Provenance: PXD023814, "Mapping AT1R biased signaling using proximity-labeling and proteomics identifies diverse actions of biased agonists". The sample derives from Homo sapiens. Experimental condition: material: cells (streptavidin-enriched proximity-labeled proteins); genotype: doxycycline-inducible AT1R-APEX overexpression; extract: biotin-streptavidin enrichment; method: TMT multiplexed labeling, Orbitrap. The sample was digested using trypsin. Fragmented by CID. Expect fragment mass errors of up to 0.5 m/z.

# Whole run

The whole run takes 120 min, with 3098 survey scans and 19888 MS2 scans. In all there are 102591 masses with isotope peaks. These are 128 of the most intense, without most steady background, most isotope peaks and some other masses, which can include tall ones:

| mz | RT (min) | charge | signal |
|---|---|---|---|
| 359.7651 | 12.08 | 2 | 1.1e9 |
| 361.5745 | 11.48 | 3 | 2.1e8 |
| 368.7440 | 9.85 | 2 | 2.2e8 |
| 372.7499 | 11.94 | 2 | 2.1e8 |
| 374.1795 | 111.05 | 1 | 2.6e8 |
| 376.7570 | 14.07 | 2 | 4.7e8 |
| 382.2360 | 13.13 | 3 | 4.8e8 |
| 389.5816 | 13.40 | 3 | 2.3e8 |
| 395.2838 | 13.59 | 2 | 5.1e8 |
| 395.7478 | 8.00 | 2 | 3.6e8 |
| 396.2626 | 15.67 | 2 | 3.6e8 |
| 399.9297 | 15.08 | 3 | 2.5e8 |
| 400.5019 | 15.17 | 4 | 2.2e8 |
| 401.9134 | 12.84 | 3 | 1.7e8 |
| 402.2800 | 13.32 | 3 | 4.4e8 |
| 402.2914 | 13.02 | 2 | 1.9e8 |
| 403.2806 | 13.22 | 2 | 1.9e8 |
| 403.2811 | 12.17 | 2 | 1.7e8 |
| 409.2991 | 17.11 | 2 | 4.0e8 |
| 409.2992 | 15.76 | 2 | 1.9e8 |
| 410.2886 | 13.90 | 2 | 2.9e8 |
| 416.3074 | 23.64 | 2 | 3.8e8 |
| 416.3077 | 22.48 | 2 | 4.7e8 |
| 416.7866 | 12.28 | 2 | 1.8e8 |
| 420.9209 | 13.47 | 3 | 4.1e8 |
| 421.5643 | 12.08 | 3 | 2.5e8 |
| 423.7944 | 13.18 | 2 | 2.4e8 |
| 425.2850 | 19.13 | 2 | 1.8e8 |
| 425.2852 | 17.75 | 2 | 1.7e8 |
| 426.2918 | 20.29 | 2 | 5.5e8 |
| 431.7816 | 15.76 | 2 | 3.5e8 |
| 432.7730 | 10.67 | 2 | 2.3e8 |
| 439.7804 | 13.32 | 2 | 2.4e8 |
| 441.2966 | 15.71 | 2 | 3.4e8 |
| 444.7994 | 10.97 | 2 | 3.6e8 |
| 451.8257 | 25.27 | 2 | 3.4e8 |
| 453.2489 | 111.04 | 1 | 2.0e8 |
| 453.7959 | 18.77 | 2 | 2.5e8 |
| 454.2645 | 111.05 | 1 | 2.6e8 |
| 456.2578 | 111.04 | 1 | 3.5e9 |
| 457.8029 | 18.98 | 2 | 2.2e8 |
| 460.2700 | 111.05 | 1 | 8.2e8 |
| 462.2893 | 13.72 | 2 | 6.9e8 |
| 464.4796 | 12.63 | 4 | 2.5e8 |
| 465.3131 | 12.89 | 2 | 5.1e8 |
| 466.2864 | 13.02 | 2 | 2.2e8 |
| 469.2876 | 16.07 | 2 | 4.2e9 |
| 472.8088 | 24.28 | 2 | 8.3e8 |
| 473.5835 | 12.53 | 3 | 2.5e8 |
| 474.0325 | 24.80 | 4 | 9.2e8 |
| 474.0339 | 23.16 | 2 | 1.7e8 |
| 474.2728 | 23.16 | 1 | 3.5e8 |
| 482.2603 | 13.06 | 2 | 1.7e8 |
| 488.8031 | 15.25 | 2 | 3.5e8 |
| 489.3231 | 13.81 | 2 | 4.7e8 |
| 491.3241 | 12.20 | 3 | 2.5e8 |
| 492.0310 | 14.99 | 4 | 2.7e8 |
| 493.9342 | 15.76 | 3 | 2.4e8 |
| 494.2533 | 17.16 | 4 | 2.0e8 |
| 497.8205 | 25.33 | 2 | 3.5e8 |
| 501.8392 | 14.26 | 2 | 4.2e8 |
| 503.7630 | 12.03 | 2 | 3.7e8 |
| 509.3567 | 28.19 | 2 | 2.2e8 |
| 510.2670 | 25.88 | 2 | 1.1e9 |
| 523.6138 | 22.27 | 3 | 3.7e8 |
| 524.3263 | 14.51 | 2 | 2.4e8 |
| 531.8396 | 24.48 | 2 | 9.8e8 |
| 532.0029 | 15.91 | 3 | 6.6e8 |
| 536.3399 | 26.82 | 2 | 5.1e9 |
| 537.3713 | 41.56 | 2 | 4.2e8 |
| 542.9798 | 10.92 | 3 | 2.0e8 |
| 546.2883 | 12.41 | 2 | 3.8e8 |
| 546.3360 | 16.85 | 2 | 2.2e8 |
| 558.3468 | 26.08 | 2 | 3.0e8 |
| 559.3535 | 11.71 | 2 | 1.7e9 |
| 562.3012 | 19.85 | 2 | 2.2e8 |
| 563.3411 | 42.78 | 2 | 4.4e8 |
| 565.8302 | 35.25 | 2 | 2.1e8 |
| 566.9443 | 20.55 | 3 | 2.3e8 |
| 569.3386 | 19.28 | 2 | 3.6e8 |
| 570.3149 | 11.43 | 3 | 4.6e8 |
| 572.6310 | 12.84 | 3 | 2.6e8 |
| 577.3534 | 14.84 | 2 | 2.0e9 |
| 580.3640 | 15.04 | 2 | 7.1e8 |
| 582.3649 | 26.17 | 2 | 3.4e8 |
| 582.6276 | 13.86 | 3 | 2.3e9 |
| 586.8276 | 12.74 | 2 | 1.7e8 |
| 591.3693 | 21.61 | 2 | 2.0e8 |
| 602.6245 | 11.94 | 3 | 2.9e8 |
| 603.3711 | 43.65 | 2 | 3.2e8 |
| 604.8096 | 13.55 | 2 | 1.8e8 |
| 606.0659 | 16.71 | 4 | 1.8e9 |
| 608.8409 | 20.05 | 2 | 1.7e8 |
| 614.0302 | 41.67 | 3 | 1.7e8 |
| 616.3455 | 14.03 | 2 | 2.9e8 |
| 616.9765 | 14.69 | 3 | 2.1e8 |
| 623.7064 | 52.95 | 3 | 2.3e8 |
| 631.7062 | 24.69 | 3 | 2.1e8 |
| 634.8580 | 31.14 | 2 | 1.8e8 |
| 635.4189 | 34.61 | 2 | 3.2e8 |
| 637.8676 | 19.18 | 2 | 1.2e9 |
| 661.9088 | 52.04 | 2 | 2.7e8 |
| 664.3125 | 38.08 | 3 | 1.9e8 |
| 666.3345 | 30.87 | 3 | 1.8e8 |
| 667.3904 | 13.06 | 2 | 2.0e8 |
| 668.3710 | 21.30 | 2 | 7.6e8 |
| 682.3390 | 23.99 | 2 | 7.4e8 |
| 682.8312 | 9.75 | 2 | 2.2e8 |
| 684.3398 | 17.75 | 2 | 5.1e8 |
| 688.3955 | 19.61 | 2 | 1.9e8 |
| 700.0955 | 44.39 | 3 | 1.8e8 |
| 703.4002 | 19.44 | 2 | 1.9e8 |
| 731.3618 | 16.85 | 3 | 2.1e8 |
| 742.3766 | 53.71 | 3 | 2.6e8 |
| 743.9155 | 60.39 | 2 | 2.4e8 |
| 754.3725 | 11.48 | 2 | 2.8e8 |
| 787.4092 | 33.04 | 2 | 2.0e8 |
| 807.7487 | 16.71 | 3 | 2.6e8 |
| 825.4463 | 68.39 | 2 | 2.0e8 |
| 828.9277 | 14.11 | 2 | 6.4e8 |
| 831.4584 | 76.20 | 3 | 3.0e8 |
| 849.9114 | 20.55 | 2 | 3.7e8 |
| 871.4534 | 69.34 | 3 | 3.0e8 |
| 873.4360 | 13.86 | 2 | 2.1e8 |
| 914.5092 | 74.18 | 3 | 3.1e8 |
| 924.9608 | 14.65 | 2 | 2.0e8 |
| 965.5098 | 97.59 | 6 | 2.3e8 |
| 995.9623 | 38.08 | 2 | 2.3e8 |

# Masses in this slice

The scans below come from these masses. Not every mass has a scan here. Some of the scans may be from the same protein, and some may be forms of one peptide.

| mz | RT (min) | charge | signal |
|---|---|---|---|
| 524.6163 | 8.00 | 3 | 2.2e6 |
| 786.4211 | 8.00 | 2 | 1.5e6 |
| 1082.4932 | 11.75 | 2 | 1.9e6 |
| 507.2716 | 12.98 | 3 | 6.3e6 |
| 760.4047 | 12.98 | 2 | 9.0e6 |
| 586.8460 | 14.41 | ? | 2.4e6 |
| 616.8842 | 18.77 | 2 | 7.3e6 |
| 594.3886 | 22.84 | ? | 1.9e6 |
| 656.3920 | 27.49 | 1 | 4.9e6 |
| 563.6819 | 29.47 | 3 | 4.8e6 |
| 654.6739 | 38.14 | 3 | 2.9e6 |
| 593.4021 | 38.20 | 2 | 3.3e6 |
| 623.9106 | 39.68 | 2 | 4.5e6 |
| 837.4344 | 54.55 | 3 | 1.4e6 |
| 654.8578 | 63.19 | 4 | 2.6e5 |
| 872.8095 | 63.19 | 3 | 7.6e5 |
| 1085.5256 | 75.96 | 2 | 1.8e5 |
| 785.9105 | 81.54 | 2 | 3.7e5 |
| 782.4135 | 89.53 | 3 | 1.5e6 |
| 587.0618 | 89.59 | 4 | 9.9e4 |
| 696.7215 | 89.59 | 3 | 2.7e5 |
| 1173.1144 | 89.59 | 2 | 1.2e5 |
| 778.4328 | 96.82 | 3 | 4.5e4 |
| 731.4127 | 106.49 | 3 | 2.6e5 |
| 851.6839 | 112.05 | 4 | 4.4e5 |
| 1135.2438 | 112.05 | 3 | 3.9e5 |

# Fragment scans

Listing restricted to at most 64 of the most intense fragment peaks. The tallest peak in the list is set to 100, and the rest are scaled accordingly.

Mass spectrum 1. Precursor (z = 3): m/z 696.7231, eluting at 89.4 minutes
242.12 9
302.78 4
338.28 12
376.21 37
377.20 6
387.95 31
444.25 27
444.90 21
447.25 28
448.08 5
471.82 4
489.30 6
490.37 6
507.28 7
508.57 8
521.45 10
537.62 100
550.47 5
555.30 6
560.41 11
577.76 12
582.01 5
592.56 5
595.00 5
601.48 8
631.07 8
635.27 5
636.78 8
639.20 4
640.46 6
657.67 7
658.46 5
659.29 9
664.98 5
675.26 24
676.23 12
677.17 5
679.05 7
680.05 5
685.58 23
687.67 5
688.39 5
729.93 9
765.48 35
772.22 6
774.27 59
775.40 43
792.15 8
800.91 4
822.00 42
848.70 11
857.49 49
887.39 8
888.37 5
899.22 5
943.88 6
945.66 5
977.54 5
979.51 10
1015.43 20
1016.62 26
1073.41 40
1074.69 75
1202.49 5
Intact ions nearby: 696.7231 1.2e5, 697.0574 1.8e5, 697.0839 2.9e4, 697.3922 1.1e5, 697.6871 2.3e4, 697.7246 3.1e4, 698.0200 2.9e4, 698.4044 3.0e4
Potential peptides:
1) [TMT6plex]-YNPAVIQPPMIAEFIR (confidence 0.90)
Marked peaks:
* 338.28 = b4^2
* 444.25 = b6^2
* 507.28 = b2
* 537.62 = y9^2
* 601.48 = y10^2
* 635.27 = y5
* 657.67 = y11^2
* 675.26 = b4
* 676.23 = b4 M+1
* 774.27 = b5
* 848.70 = y15^2
* 887.39 = b6
* 888.37 = b6 M+1
* 1015.43 = b7
* 1073.41 = y9

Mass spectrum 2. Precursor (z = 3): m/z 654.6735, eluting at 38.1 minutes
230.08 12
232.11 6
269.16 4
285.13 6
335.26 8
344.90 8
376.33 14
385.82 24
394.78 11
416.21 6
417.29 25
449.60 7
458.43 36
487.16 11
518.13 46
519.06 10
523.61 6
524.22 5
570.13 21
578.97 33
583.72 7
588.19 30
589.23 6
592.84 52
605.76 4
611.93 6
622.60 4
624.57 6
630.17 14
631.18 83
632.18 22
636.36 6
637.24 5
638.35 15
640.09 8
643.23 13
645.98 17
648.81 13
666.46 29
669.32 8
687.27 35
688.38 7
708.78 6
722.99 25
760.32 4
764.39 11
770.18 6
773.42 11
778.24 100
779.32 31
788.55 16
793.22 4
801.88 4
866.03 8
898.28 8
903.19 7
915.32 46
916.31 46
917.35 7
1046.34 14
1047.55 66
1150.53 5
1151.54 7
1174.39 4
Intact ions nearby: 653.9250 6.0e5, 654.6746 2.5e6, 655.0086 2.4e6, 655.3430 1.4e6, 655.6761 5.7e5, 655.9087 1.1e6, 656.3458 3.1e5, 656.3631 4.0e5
Potential peptides:
1) [TMT6plex]-DAATVTQMHFLTGQGR (confidence 0.99)
Marked peaks:
* 232.11 = y2
* 344.90 = b1
* 394.78 = b6^2
* 416.21 = b2
* 417.29 = y4
* 458.43 = y8^2
* 487.16 = b3
* 518.13 = y5
* 519.06 = y5 M+1
* 523.61 = y9^2
* 570.13 = b4-18
* 583.72 = b9-18^2
* 588.19 = b4
* 589.23 = b4 M+1
* 592.84 = b9^2
* 631.18 = y6
* 632.18 = y6 M+1
* 638.35 = y11^2
* 648.81 = precursor-18^3
* 666.46 = b10^2
* 669.32 = b5-18
* 687.27 = b5
* 688.38 = b5 M+1
* 722.99 = b11^2
* 764.39 = b12-18^2
* 773.42 = b12^2
* 778.24 = y7
* 779.32 = y7 M+1
* 788.55 = b6
* 801.88 = b13^2
* 866.03 = b14^2
* 915.32 = y8
* 1046.34 = y9
* 1047.55 = b8
* 1174.39 = y10

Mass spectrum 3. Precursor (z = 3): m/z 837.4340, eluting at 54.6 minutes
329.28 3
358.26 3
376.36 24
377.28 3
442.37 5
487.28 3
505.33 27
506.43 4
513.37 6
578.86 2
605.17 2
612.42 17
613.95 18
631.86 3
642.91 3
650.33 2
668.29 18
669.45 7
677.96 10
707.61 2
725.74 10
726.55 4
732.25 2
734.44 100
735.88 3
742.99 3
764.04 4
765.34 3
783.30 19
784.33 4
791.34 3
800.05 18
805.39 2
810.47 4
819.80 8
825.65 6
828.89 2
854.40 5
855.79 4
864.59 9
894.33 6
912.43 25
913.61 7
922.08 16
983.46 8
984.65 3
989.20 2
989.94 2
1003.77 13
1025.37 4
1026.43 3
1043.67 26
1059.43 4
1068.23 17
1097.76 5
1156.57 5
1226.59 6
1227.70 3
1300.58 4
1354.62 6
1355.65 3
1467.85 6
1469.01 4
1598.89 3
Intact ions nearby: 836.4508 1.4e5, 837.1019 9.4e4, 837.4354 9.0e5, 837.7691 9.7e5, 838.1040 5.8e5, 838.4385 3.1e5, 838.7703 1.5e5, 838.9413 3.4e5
Potential peptides:
1) [TMT6plex]-VLAVNQENEQLMEDYEK[TMT6plex] (confidence 0.99)
Marked peaks:
* 329.28 = b1
* 358.26 = y1-18
* 376.36 = y1
* 377.28 = y1 M+1
* 442.37 = b2
* 487.28 = y2-18
* 505.33 = y2
* 506.43 = y2 M+1
* 513.37 = b3
* 578.86 = y7^2
* 612.42 = b4
* 613.95 = b9^2
* 642.91 = y8^2
* 650.33 = y3-18
* 668.29 = y3
* 669.45 = y3 M+1
* 677.96 = b10^2
* 707.61 = y9^2
* 734.44 = b11^2
* 765.34 = y4-18
* 783.30 = y4
* 784.33 = y4 M+1
* 800.05 = b12^2
* 819.80 = y11-18^2
* 854.40 = b6
* 864.59 = b13^2
* 894.33 = y5-18
* 912.43 = y5
* 913.61 = y5 M+1
* 922.08 = b14^2
* 983.46 = b7
* 984.65 = b7 M+1
* 1003.77 = b15^2
* 1025.37 = y6-18
* 1043.67 = y6
* 1068.23 = b16^2
* 1097.76 = b8
* 1156.57 = y7
* 1226.59 = b9
* 1227.70 = b9 M+1
* 1354.62 = b10
* 1355.65 = b10 M+1
* 1467.85 = b11
* 1469.01 = b11 M+1
* 1598.89 = b12

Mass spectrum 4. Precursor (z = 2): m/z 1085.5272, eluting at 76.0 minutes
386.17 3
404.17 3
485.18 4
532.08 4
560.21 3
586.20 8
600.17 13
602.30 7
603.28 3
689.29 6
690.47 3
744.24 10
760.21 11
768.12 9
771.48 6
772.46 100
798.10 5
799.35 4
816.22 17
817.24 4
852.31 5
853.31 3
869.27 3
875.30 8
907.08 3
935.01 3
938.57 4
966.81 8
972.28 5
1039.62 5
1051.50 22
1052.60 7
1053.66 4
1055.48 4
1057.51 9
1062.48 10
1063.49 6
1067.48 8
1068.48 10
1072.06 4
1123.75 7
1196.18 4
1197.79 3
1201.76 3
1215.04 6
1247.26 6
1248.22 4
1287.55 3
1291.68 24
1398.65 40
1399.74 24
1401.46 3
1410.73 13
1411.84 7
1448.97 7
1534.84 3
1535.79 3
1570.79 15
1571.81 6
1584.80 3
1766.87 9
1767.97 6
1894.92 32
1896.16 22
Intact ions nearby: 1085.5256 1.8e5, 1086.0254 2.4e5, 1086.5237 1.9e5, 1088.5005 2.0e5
Potential peptides:
1) [TMT6plex]-QNNWPPLPSFC[Carbamidomethyl]PVQPC[Carbamidomethyl] (confidence 0.99)
Marked peaks:
* 386.17 = y3-18
* 404.17 = y3
* 485.18 = y4-18
* 586.20 = b3
* 600.17 = y5
* 744.24 = a4
* 760.21 = y6
* 772.46 = b4
* 852.31 = b5-17
* 853.31 = b5-17 M+1
* 869.27 = b5
* 938.57 = a6
* 1051.50 = a7
* 1062.48 = b7-17
* 1063.49 = b7-17 M+1
* 1398.65 = y12
* 1399.74 = y12 M+1
* 1410.73 = b10
* 1411.84 = b10 M+1
* 1570.79 = b11
* 1571.81 = b11 M+1
* 1584.80 = y13
* 1766.87 = b13
* 1767.97 = b13 M+1
* 1894.92 = b14

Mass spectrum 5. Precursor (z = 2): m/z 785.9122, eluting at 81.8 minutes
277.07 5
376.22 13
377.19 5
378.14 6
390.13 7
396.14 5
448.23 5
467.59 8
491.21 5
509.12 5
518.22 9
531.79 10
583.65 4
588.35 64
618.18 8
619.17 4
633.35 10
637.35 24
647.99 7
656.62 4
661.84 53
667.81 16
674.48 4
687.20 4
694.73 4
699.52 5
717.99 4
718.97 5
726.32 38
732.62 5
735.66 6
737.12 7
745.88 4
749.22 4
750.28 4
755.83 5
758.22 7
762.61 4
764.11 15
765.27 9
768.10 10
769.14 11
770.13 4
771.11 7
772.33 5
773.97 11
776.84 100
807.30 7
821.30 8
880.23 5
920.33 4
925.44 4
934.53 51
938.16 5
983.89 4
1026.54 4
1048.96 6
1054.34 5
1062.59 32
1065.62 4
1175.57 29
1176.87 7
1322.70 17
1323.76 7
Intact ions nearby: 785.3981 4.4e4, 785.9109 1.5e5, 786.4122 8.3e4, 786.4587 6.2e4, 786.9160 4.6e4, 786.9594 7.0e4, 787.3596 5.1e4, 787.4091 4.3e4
Potential peptides:
1) [TMT6plex]-FAGQMGIQLFET (confidence 0.99)
Marked peaks:
* 377.19 = b1
* 378.14 = y3-18
* 396.14 = y3
* 448.23 = b2
* 491.21 = y4-18
* 509.12 = y4
* 633.35 = b4
* 637.35 = y5
* 776.84 = precursor-18^2
* 821.30 = b6
* 934.53 = b7
* 1062.59 = b8
* 1175.57 = b9
* 1322.70 = b10
* 1323.76 = b10 M+1

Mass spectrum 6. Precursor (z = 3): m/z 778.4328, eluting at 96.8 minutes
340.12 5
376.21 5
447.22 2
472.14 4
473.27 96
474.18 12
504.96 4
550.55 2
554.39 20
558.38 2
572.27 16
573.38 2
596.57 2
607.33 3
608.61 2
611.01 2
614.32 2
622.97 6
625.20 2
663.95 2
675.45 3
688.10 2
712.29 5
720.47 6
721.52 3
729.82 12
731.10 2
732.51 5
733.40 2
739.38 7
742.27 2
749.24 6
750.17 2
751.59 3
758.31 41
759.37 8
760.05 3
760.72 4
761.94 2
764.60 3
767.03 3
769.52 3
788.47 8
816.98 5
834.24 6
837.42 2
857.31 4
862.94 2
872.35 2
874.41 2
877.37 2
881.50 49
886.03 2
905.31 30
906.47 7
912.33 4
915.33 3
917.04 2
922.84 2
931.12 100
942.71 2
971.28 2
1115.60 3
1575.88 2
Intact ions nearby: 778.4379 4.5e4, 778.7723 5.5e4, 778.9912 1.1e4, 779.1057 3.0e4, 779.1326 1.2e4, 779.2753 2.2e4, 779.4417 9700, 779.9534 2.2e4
Potential peptides:
1) [TMT6plex]-YDVLNAPLEMTVWVPK[TMT6plex] (confidence 0.90)
Marked peaks:
* 376.21 = y1
* 473.27 = y2
* 474.18 = y2 M+1
* 554.39 = y3-18
* 572.27 = y3
* 573.38 = y3 M+1
* 607.33 = b3
* 622.97 = b9^2
* 720.47 = b4
* 721.52 = b4 M+1
* 729.82 = b11-18^2
* 758.31 = y4
* 759.37 = y4 M+1
* 788.47 = b12^2
* 834.24 = b5
* 857.31 = y5
* 877.37 = a6
* 881.50 = b13^2
* 905.31 = b6
* 906.47 = b6 M+1
* 931.12 = b14^2
* 1115.60 = b8

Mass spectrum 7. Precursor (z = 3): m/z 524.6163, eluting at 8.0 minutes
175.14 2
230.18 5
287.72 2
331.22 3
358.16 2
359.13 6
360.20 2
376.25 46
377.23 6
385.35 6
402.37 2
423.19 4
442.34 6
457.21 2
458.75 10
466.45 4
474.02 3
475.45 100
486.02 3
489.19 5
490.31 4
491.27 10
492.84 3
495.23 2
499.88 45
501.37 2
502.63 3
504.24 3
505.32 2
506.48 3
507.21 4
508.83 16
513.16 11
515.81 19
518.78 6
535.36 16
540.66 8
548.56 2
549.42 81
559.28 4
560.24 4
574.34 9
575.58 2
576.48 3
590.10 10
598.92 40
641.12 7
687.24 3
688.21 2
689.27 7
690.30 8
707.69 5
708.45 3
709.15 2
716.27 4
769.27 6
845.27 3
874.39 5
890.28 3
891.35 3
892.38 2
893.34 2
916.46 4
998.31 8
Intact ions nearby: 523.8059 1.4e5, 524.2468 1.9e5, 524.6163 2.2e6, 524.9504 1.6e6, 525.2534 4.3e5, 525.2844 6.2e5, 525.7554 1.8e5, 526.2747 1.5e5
Potential peptides:
1) QQQQQQNDVVK[TMT6plex] (confidence 0.99)
Marked peaks:
* 376.25 = y1
* 377.23 = y1 M+1
* 402.37 = y5^2
* 466.45 = y6^2
* 475.45 = y2
* 499.88 = b8^2
* 513.16 = b4
* 549.42 = b9^2
* 574.34 = y3
* 590.10 = b10-18^2 or b10-17^2
* 598.92 = b10^2
* 641.12 = b5
* 689.27 = y4
* 769.27 = b6
* 998.31 = b8

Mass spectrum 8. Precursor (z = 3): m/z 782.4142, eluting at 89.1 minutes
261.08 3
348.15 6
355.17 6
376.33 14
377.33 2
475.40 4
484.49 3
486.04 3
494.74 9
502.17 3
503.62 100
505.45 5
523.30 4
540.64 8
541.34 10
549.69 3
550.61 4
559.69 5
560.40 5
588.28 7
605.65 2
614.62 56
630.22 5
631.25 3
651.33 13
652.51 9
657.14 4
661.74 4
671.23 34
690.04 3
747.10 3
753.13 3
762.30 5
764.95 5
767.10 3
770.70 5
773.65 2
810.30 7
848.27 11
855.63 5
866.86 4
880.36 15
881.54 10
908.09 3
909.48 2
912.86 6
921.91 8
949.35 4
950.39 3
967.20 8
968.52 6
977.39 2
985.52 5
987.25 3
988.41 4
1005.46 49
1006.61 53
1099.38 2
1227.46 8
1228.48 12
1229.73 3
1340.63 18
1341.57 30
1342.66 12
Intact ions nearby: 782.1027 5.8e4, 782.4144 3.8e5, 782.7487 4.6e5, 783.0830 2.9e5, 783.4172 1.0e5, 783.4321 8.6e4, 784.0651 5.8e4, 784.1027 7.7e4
Potential peptides:
1) [TMT6plex]-FFQDISMEIPQEFQK[TMT6plex] (confidence 0.99)
Marked peaks:
* 376.33 = y1
* 377.33 = y1 M+1
* 503.62 = y6^2
* 540.64 = b7-18^2
* 549.69 = b7^2
* 559.69 = y7^2
* 614.62 = b8^2
* 651.33 = y3
* 661.74 = b9-18^2
* 671.23 = b9^2
* 762.30 = y4-18
* 848.27 = b12^2
* 880.36 = b5
* 881.54 = b5 M+1
* 921.91 = b13^2
* 949.35 = b6-18
* 988.41 = y6-17
* 1005.46 = y6
* 1227.46 = b8
* 1340.63 = b9

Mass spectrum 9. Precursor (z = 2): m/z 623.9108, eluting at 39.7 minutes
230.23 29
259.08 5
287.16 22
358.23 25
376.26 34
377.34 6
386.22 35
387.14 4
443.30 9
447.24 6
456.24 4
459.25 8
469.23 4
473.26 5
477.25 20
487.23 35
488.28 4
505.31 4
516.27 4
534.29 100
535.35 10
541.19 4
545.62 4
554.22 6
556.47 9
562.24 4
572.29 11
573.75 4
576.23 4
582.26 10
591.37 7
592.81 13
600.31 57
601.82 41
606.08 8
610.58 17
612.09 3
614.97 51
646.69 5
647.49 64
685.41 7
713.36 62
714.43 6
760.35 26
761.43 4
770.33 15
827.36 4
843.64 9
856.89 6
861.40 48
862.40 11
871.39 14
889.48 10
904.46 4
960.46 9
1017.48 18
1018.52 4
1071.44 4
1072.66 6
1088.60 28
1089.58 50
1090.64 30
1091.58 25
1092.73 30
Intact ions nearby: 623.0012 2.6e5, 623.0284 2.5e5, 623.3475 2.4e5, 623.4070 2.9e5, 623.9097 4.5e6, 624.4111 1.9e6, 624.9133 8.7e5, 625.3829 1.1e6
Potential peptides:
1) [TMT6plex]-GVTLLGTK[TMT6plex] (confidence 0.99)
Marked peaks:
* 259.08 = a1
* 287.16 = b1
* 358.23 = a2 or y1-18
* 376.26 = y1
* 377.34 = y1 M+1
* 386.22 = b2
* 387.14 = b2 M+1
* 469.23 = b3-18
* 477.25 = y2
* 487.23 = b3
* 488.28 = b3 M+1
* 516.27 = y3-18
* 534.29 = y3
* 535.35 = y3 M+1
* 572.29 = a4
* 582.26 = b4-18
* 600.31 = b4
* 614.97 = precursor-18^2
* 647.49 = y4
* 685.41 = a5
* 713.36 = b5
* 714.43 = b5 M+1
* 760.35 = y5
* 761.43 = y5 M+1
* 770.33 = b6
* 861.40 = y6
* 862.40 = y6 M+1
* 871.39 = b7
* 960.46 = y7

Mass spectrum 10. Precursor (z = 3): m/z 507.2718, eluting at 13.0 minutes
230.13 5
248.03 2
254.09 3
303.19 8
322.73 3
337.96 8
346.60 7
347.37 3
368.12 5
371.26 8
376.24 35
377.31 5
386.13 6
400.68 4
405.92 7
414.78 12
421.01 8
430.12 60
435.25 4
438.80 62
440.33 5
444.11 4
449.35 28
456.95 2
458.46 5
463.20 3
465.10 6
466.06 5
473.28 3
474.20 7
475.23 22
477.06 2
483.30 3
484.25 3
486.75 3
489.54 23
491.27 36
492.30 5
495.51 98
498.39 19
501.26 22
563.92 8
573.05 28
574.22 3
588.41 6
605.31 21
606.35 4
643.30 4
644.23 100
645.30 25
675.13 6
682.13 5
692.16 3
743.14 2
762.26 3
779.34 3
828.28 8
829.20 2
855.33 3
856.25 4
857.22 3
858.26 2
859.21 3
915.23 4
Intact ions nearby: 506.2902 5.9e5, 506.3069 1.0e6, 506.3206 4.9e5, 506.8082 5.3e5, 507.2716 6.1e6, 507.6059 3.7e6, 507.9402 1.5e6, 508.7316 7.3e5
Potential peptides:
1) [TMT6plex]-DVEAPSSNDK[TMT6plex] (confidence 0.99)
Marked peaks:
* 371.26 = b5^2
* 376.24 = y1
* 377.31 = y1 M+1
* 414.78 = b6^2
* 438.80 = y6^2
* 444.11 = b2
* 449.35 = b7-18^2
* 473.28 = y2-18
* 491.27 = y2
* 492.30 = y2 M+1
* 501.26 = precursor-18^3
* 563.92 = b9-18^2
* 573.05 = b9^2 or b3
* 605.31 = y3
* 606.35 = y3 M+1
* 644.23 = b4
* 645.30 = b4 M+1
* 779.34 = y5
* 828.28 = b6
* 829.20 = b6 M+1

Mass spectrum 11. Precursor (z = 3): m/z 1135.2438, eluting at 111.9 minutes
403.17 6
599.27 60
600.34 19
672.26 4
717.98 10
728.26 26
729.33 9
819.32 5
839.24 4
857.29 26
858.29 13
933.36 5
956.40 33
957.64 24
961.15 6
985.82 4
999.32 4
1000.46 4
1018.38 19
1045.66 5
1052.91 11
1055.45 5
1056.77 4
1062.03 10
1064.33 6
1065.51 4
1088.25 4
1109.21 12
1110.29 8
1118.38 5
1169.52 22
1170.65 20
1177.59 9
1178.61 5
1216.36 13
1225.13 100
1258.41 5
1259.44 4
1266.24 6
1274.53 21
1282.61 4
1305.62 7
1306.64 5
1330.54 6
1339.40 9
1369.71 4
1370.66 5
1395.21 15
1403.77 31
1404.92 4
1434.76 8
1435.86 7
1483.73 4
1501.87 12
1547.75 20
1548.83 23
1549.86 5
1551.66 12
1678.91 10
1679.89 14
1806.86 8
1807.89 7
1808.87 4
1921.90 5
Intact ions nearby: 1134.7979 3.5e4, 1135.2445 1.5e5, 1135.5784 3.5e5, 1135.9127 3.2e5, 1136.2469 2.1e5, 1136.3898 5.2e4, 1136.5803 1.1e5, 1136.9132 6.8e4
Potential peptides:
1) [TMT6plex]-AEELFNMLQEIMQNNSINVVEEPVVER (confidence 0.99)
Marked peaks:
* 403.17 = y3
* 599.27 = y5
* 600.34 = y5 M+1
* 672.26 = b4
* 717.98 = b10^2
* 728.26 = y6
* 729.33 = y6 M+1
* 819.32 = b5
* 857.29 = y7
* 858.29 = y7 M+1
* 933.36 = b6
* 956.40 = y8
* 961.15 = b14^2
* 1018.38 = b15^2
* 1052.91 = b16-18^2 or b16-17^2
* 1055.45 = y9
* 1064.33 = b7
* 1065.51 = b7 M+1
* 1109.21 = b17-18^2
* 1169.52 = y10
* 1177.59 = b8
* 1178.61 = b8 M+1
* 1274.53 = b20^2
* 1282.61 = y11
* 1305.62 = b9
* 1306.64 = b9 M+1
* 1369.71 = y12
* 1370.66 = y12 M+1
* 1434.76 = b10
* 1435.86 = b10 M+1
* 1483.73 = y13
* 1547.75 = b11
* 1548.83 = b11 M+1
* 1678.91 = b12
* 1679.89 = b12 M+1
* 1806.86 = b13
* 1807.89 = b13 M+1

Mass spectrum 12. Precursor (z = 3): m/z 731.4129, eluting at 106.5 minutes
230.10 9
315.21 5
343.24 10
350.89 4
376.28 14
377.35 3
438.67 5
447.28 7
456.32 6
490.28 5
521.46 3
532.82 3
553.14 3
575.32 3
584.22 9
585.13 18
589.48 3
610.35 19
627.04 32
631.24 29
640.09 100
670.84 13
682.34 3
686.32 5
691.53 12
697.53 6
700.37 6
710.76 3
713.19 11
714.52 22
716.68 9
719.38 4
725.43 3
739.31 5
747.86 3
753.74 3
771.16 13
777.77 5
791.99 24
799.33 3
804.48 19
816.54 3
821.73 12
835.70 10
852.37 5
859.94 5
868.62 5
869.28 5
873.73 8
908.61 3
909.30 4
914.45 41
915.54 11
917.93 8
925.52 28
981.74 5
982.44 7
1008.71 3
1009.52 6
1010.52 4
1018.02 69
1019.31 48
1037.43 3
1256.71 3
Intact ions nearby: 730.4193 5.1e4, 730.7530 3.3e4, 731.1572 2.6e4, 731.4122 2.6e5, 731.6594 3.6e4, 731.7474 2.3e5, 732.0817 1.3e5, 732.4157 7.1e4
Potential peptides: none found

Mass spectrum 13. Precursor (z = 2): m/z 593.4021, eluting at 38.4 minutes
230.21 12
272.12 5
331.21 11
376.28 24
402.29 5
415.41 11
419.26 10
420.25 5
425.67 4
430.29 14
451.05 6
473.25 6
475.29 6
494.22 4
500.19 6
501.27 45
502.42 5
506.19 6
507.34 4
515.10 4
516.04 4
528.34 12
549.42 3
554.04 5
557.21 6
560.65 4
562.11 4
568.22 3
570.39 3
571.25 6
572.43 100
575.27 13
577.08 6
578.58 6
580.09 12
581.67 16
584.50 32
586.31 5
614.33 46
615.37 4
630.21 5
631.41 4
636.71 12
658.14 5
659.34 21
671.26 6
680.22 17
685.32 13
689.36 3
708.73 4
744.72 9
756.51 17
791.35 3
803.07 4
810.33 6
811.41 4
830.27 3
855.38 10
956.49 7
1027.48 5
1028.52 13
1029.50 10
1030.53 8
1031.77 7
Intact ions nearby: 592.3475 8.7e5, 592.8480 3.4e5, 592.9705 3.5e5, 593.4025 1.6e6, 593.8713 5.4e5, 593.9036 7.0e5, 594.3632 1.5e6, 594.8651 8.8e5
Potential peptides:
1) [TMT6plex]-TVAIPVK[TMT6plex] (confidence 0.99)
Marked peaks:
* 331.21 = b1
* 376.28 = y1
* 402.29 = a2
* 430.29 = b2
* 473.25 = a3
* 475.29 = y2
* 501.27 = b3
* 502.42 = b3 M+1
* 572.43 = y3
* 584.50 = precursor-18^2
* 614.33 = b4
* 615.37 = b4 M+1
* 756.51 = y5

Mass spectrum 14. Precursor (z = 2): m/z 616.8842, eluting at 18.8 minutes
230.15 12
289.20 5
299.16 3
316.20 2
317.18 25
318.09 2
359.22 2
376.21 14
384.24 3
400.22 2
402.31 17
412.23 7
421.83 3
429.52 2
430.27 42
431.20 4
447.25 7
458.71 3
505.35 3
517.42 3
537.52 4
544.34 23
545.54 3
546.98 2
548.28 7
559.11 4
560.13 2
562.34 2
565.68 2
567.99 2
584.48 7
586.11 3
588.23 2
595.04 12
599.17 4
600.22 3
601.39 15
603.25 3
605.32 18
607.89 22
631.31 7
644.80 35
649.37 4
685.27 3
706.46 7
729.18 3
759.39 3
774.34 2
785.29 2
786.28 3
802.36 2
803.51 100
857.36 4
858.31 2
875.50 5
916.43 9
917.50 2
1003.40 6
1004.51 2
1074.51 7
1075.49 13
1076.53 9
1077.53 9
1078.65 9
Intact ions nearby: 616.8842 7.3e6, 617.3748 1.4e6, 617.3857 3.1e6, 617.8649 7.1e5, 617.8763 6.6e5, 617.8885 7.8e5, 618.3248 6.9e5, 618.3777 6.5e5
Potential peptides:
1) [TMT6plex]-SLPGTTAK[TMT6plex] (confidence 0.99)
Marked peaks:
* 289.20 = a1
* 317.18 = b1
* 359.22 = y1-17
* 376.21 = y1
* 402.31 = a2
* 412.23 = b2-18
* 430.27 = b2
* 431.20 = b2 M+1
* 447.25 = y2
* 458.71 = y7^2
* 548.28 = y3
* 584.48 = b4
* 607.89 = precursor-18^2
* 631.31 = y4-18
* 649.37 = y4
* 685.27 = b5
* 706.46 = y5
* 803.51 = y6
* 857.36 = b7
* 858.31 = b7 M+1
* 916.43 = y7
* 917.50 = y7 M+1

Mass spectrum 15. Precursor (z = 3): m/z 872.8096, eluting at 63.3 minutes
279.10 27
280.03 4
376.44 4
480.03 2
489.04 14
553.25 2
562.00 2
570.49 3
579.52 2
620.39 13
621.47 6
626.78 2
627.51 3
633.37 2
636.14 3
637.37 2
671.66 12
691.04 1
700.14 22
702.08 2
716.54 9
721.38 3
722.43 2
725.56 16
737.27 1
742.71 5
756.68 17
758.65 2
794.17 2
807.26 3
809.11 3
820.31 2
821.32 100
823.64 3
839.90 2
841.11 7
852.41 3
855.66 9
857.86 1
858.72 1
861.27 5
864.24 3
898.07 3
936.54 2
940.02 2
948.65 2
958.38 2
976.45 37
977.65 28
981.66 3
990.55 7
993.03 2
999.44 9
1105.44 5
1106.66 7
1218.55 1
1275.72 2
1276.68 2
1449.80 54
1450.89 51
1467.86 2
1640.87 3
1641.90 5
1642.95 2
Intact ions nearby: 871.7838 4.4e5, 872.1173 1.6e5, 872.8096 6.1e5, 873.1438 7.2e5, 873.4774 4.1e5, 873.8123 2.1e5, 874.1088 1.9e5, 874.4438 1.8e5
Potential peptides:
1) [TMT6plex]-VAHMVDSSTLAGLEPGTTPFK[TMT6plex] (confidence 0.99)
Marked peaks:
* 376.44 = y1
* 489.04 = y7^2
* 620.39 = y3
* 621.47 = y3 M+1
* 626.78 = b10-18^2
* 636.14 = b10^2
* 671.66 = b11^2
* 700.14 = b12^2
* 721.38 = y4
* 756.68 = b13^2
* 821.32 = b14^2
* 898.07 = b16^2
* 948.65 = b17^2
* 976.45 = y7
* 999.44 = b18^2
* 1105.44 = y8
* 1275.72 = y10
* 1276.68 = y10 M+1
* 1640.87 = b14

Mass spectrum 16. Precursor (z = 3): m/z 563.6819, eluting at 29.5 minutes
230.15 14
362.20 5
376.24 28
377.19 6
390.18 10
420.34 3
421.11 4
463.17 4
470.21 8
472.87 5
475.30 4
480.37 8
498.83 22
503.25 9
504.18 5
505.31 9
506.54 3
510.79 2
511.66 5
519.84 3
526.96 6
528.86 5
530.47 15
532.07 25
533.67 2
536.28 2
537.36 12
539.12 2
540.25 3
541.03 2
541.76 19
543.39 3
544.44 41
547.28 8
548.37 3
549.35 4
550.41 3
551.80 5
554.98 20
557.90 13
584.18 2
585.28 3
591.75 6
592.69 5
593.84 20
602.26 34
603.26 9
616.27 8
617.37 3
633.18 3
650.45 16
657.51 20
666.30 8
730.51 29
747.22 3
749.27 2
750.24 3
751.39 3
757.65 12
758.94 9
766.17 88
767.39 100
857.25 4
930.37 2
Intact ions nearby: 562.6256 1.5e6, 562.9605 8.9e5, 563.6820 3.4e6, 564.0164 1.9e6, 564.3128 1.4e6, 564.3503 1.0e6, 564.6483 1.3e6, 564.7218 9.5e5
Potential peptides:
1) [TMT6plex]-C[Carbamidomethyl]LLNK[TMT6plex]PEK[TMT6plex] (confidence 0.99)
Marked peaks:
* 362.20 = a1
* 376.24 = y1
* 377.19 = y1 M+1
* 390.18 = b1
* 475.30 = a2
* 480.37 = y4^2
* 503.25 = b2
* 505.31 = y2
* 537.36 = y5^2
* 544.44 = b5^2
* 557.90 = precursor-18^3
* 593.84 = y6^2
* 602.26 = y3
* 603.26 = y3 M+1
* 616.27 = b3
* 617.37 = b3 M+1
* 650.45 = y7^2
* 657.51 = b7^2
* 730.51 = b4

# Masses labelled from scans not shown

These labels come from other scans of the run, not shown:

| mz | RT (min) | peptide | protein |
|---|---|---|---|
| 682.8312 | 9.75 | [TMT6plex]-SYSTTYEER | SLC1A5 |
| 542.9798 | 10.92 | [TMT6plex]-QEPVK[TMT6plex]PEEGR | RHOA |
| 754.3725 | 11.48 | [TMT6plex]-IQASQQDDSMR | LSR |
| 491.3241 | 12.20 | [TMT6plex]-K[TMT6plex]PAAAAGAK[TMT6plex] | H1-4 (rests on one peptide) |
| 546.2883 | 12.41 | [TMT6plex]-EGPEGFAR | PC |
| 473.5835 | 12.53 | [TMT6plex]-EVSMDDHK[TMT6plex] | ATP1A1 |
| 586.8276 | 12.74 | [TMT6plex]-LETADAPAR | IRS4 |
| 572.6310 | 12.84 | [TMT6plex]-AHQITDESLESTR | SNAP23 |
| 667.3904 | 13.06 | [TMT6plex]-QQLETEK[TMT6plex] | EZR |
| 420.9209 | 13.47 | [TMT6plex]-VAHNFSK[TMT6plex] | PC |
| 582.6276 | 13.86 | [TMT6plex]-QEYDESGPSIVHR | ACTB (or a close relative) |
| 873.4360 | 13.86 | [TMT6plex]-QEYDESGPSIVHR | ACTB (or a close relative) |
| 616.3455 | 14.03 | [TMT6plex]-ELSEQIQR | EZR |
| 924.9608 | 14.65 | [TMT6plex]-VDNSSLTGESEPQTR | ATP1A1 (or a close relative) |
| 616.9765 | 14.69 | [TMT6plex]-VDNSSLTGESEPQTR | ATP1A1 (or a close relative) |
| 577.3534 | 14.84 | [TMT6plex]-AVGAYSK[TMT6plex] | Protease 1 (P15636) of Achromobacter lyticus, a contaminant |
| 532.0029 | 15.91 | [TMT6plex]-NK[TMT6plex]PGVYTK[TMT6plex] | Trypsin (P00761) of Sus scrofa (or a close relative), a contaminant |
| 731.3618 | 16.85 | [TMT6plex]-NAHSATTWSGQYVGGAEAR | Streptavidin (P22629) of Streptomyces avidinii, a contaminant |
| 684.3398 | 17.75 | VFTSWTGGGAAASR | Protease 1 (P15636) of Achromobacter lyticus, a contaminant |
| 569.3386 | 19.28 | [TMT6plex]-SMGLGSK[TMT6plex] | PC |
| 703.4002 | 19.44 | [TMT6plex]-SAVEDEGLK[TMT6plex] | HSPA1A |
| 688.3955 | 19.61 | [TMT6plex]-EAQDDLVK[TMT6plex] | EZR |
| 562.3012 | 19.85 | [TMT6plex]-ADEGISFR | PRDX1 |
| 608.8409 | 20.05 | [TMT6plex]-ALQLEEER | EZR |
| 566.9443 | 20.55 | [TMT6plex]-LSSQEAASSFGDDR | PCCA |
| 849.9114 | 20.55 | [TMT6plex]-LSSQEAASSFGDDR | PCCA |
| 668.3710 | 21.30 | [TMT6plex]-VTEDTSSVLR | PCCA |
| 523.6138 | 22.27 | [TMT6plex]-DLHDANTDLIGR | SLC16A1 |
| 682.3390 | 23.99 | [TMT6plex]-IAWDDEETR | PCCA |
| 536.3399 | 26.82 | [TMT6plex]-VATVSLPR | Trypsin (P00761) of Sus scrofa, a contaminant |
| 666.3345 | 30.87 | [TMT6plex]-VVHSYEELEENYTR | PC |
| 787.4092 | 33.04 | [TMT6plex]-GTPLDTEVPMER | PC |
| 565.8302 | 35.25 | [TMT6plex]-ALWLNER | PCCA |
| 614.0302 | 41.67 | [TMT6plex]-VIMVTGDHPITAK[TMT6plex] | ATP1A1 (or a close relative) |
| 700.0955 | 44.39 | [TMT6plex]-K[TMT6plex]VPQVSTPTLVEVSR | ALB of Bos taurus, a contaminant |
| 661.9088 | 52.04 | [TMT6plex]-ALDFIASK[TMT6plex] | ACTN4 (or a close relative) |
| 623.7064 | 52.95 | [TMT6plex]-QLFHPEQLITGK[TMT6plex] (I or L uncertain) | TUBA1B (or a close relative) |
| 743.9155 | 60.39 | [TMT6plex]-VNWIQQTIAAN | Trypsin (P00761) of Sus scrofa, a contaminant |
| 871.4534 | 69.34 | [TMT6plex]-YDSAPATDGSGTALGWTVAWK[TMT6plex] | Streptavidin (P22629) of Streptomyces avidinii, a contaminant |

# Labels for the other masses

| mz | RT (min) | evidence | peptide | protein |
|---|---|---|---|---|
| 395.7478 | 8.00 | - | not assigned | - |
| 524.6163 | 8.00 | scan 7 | QQQQQQNDVVK[TMT6plex] | RAB35 |
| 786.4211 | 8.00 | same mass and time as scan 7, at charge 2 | QQQQQQNDVVK[TMT6plex] | RAB35 |
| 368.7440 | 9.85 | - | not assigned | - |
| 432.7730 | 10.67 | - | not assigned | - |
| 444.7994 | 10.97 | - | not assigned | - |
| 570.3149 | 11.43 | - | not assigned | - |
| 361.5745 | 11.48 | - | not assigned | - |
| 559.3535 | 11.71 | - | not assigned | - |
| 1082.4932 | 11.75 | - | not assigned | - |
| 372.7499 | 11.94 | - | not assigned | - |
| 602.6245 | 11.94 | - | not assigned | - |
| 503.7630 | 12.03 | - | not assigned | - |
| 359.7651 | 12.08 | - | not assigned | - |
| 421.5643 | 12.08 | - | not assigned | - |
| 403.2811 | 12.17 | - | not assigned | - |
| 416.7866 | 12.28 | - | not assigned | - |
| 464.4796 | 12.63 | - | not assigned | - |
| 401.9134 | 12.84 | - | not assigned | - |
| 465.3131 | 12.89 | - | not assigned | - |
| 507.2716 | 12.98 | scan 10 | [TMT6plex]-DVEAPSSNDK[TMT6plex] | NPC1 |
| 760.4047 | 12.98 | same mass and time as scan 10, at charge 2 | [TMT6plex]-DVEAPSSNDK[TMT6plex] | NPC1 |
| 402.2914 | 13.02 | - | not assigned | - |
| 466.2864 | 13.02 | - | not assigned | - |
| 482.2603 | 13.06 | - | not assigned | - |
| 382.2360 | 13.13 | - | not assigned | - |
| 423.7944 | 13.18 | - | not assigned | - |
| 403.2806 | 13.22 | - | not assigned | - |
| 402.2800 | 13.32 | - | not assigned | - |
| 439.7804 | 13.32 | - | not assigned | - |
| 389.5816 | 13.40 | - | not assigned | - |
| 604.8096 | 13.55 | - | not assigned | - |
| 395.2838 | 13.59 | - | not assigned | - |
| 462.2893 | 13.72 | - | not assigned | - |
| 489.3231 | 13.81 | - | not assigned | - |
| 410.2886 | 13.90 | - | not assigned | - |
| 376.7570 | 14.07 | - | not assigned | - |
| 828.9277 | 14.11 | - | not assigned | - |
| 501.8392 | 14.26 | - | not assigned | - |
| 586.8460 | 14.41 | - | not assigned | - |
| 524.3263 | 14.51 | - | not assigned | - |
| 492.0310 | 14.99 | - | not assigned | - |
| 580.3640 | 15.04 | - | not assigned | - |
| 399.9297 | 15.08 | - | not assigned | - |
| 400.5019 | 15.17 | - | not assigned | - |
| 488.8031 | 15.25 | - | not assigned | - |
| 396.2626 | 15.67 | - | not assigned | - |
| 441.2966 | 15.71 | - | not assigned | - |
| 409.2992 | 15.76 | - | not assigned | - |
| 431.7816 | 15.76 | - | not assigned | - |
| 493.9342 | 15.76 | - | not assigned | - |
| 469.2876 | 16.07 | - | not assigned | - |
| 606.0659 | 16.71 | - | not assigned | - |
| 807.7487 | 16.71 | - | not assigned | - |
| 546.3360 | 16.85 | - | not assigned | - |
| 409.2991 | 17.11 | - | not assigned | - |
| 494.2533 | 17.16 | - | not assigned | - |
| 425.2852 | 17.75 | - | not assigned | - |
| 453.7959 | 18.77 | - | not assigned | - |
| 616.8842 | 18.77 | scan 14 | [TMT6plex]-SLPGTTAK[TMT6plex] | NIBAN2 |
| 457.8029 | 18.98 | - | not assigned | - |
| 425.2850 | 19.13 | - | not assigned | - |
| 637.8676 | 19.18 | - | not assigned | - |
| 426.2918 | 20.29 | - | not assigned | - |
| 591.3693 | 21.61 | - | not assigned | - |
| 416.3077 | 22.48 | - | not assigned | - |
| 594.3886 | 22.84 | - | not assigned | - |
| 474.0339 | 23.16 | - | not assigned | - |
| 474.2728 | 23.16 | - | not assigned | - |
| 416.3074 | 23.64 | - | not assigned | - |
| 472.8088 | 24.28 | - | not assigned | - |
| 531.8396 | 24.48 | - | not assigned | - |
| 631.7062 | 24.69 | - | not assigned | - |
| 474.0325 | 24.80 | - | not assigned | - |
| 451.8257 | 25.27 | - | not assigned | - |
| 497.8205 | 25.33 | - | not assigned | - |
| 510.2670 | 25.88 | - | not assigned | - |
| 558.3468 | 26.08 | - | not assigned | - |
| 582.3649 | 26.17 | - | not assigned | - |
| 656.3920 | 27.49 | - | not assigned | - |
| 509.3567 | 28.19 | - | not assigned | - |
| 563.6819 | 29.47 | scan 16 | [TMT6plex]-C[Carbamidomethyl]LLNK[TMT6plex]PEK[TMT6plex] | MICALL1 |
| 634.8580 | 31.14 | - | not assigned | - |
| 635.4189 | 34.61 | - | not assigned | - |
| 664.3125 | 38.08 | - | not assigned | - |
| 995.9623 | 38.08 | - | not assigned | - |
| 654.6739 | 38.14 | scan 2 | [TMT6plex]-DAATVTQMHFLTGQGR | LLGL1 |
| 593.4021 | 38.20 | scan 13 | [TMT6plex]-TVAIPVK[TMT6plex] | TMEM132E |
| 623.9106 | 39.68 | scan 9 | [TMT6plex]-GVTLLGTK[TMT6plex] | TMEM132E |
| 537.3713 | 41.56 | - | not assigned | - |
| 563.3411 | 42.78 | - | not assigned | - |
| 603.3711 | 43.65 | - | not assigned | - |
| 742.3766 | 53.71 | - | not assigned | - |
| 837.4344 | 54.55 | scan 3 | [TMT6plex]-VLAVNQENEQLMEDYEK[TMT6plex] | ACTN1 |
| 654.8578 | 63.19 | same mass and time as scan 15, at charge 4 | [TMT6plex]-VAHMVDSSTLAGLEPGTTPFK[TMT6plex] | TMEM132E |
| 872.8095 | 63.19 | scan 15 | [TMT6plex]-VAHMVDSSTLAGLEPGTTPFK[TMT6plex] | TMEM132E |
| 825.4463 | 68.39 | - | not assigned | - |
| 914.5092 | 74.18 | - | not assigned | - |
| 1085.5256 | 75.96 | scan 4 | [TMT6plex]-QNNWPPLPSFC[Carbamidomethyl]PVQPC[Carbamidomethyl] | SCAMP3 |
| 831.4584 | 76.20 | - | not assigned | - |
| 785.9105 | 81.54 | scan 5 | [TMT6plex]-FAGQMGIQLFET | RAB35 |
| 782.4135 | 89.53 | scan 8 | [TMT6plex]-FFQDISMEIPQEFQK[TMT6plex] | SCAMP3 |
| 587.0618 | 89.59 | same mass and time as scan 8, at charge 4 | [TMT6plex]-FFQDISMEIPQEFQK[TMT6plex] | SCAMP3 |
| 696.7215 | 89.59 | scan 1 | [TMT6plex]-YNPAVIQPPMIAEFIR | ATP7A |
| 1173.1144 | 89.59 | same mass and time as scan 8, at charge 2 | [TMT6plex]-FFQDISMEIPQEFQK[TMT6plex] | SCAMP3 |
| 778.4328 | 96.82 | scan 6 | [TMT6plex]-YDVLNAPLEMTVWVPK[TMT6plex] | TMEM132E |
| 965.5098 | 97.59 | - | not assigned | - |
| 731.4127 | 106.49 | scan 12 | not assigned | - |
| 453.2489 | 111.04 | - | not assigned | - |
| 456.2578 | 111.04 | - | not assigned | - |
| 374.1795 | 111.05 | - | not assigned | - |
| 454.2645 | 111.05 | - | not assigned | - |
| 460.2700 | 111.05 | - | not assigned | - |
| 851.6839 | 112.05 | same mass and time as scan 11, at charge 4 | [TMT6plex]-AEELFNMLQEIMQNNSINVVEEPVVER | FRS2 |
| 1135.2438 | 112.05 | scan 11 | [TMT6plex]-AEELFNMLQEIMQNNSINVVEEPVVER | FRS2 |

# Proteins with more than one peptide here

- Scans 4 and 8: 2 peptides of Secretory carrier-associated membrane protein 3 (SCAMP3, O14828). These scans cover residues 132-162 of its 347 residues.
- Scans 5 and 7: 2 peptides of Ras-related protein Rab-35 (RAB35, Q15286). These scans cover residues 138-149 and 179-189 of its 201 residues.
- Scans 6, 9, 13 and 15: 4 peptides of Transmembrane protein 132E (TMEM132E, Q6IEE7). These scans cover residues 339-346, 460-466, 521-536 and 639-659 of its 1074 residues.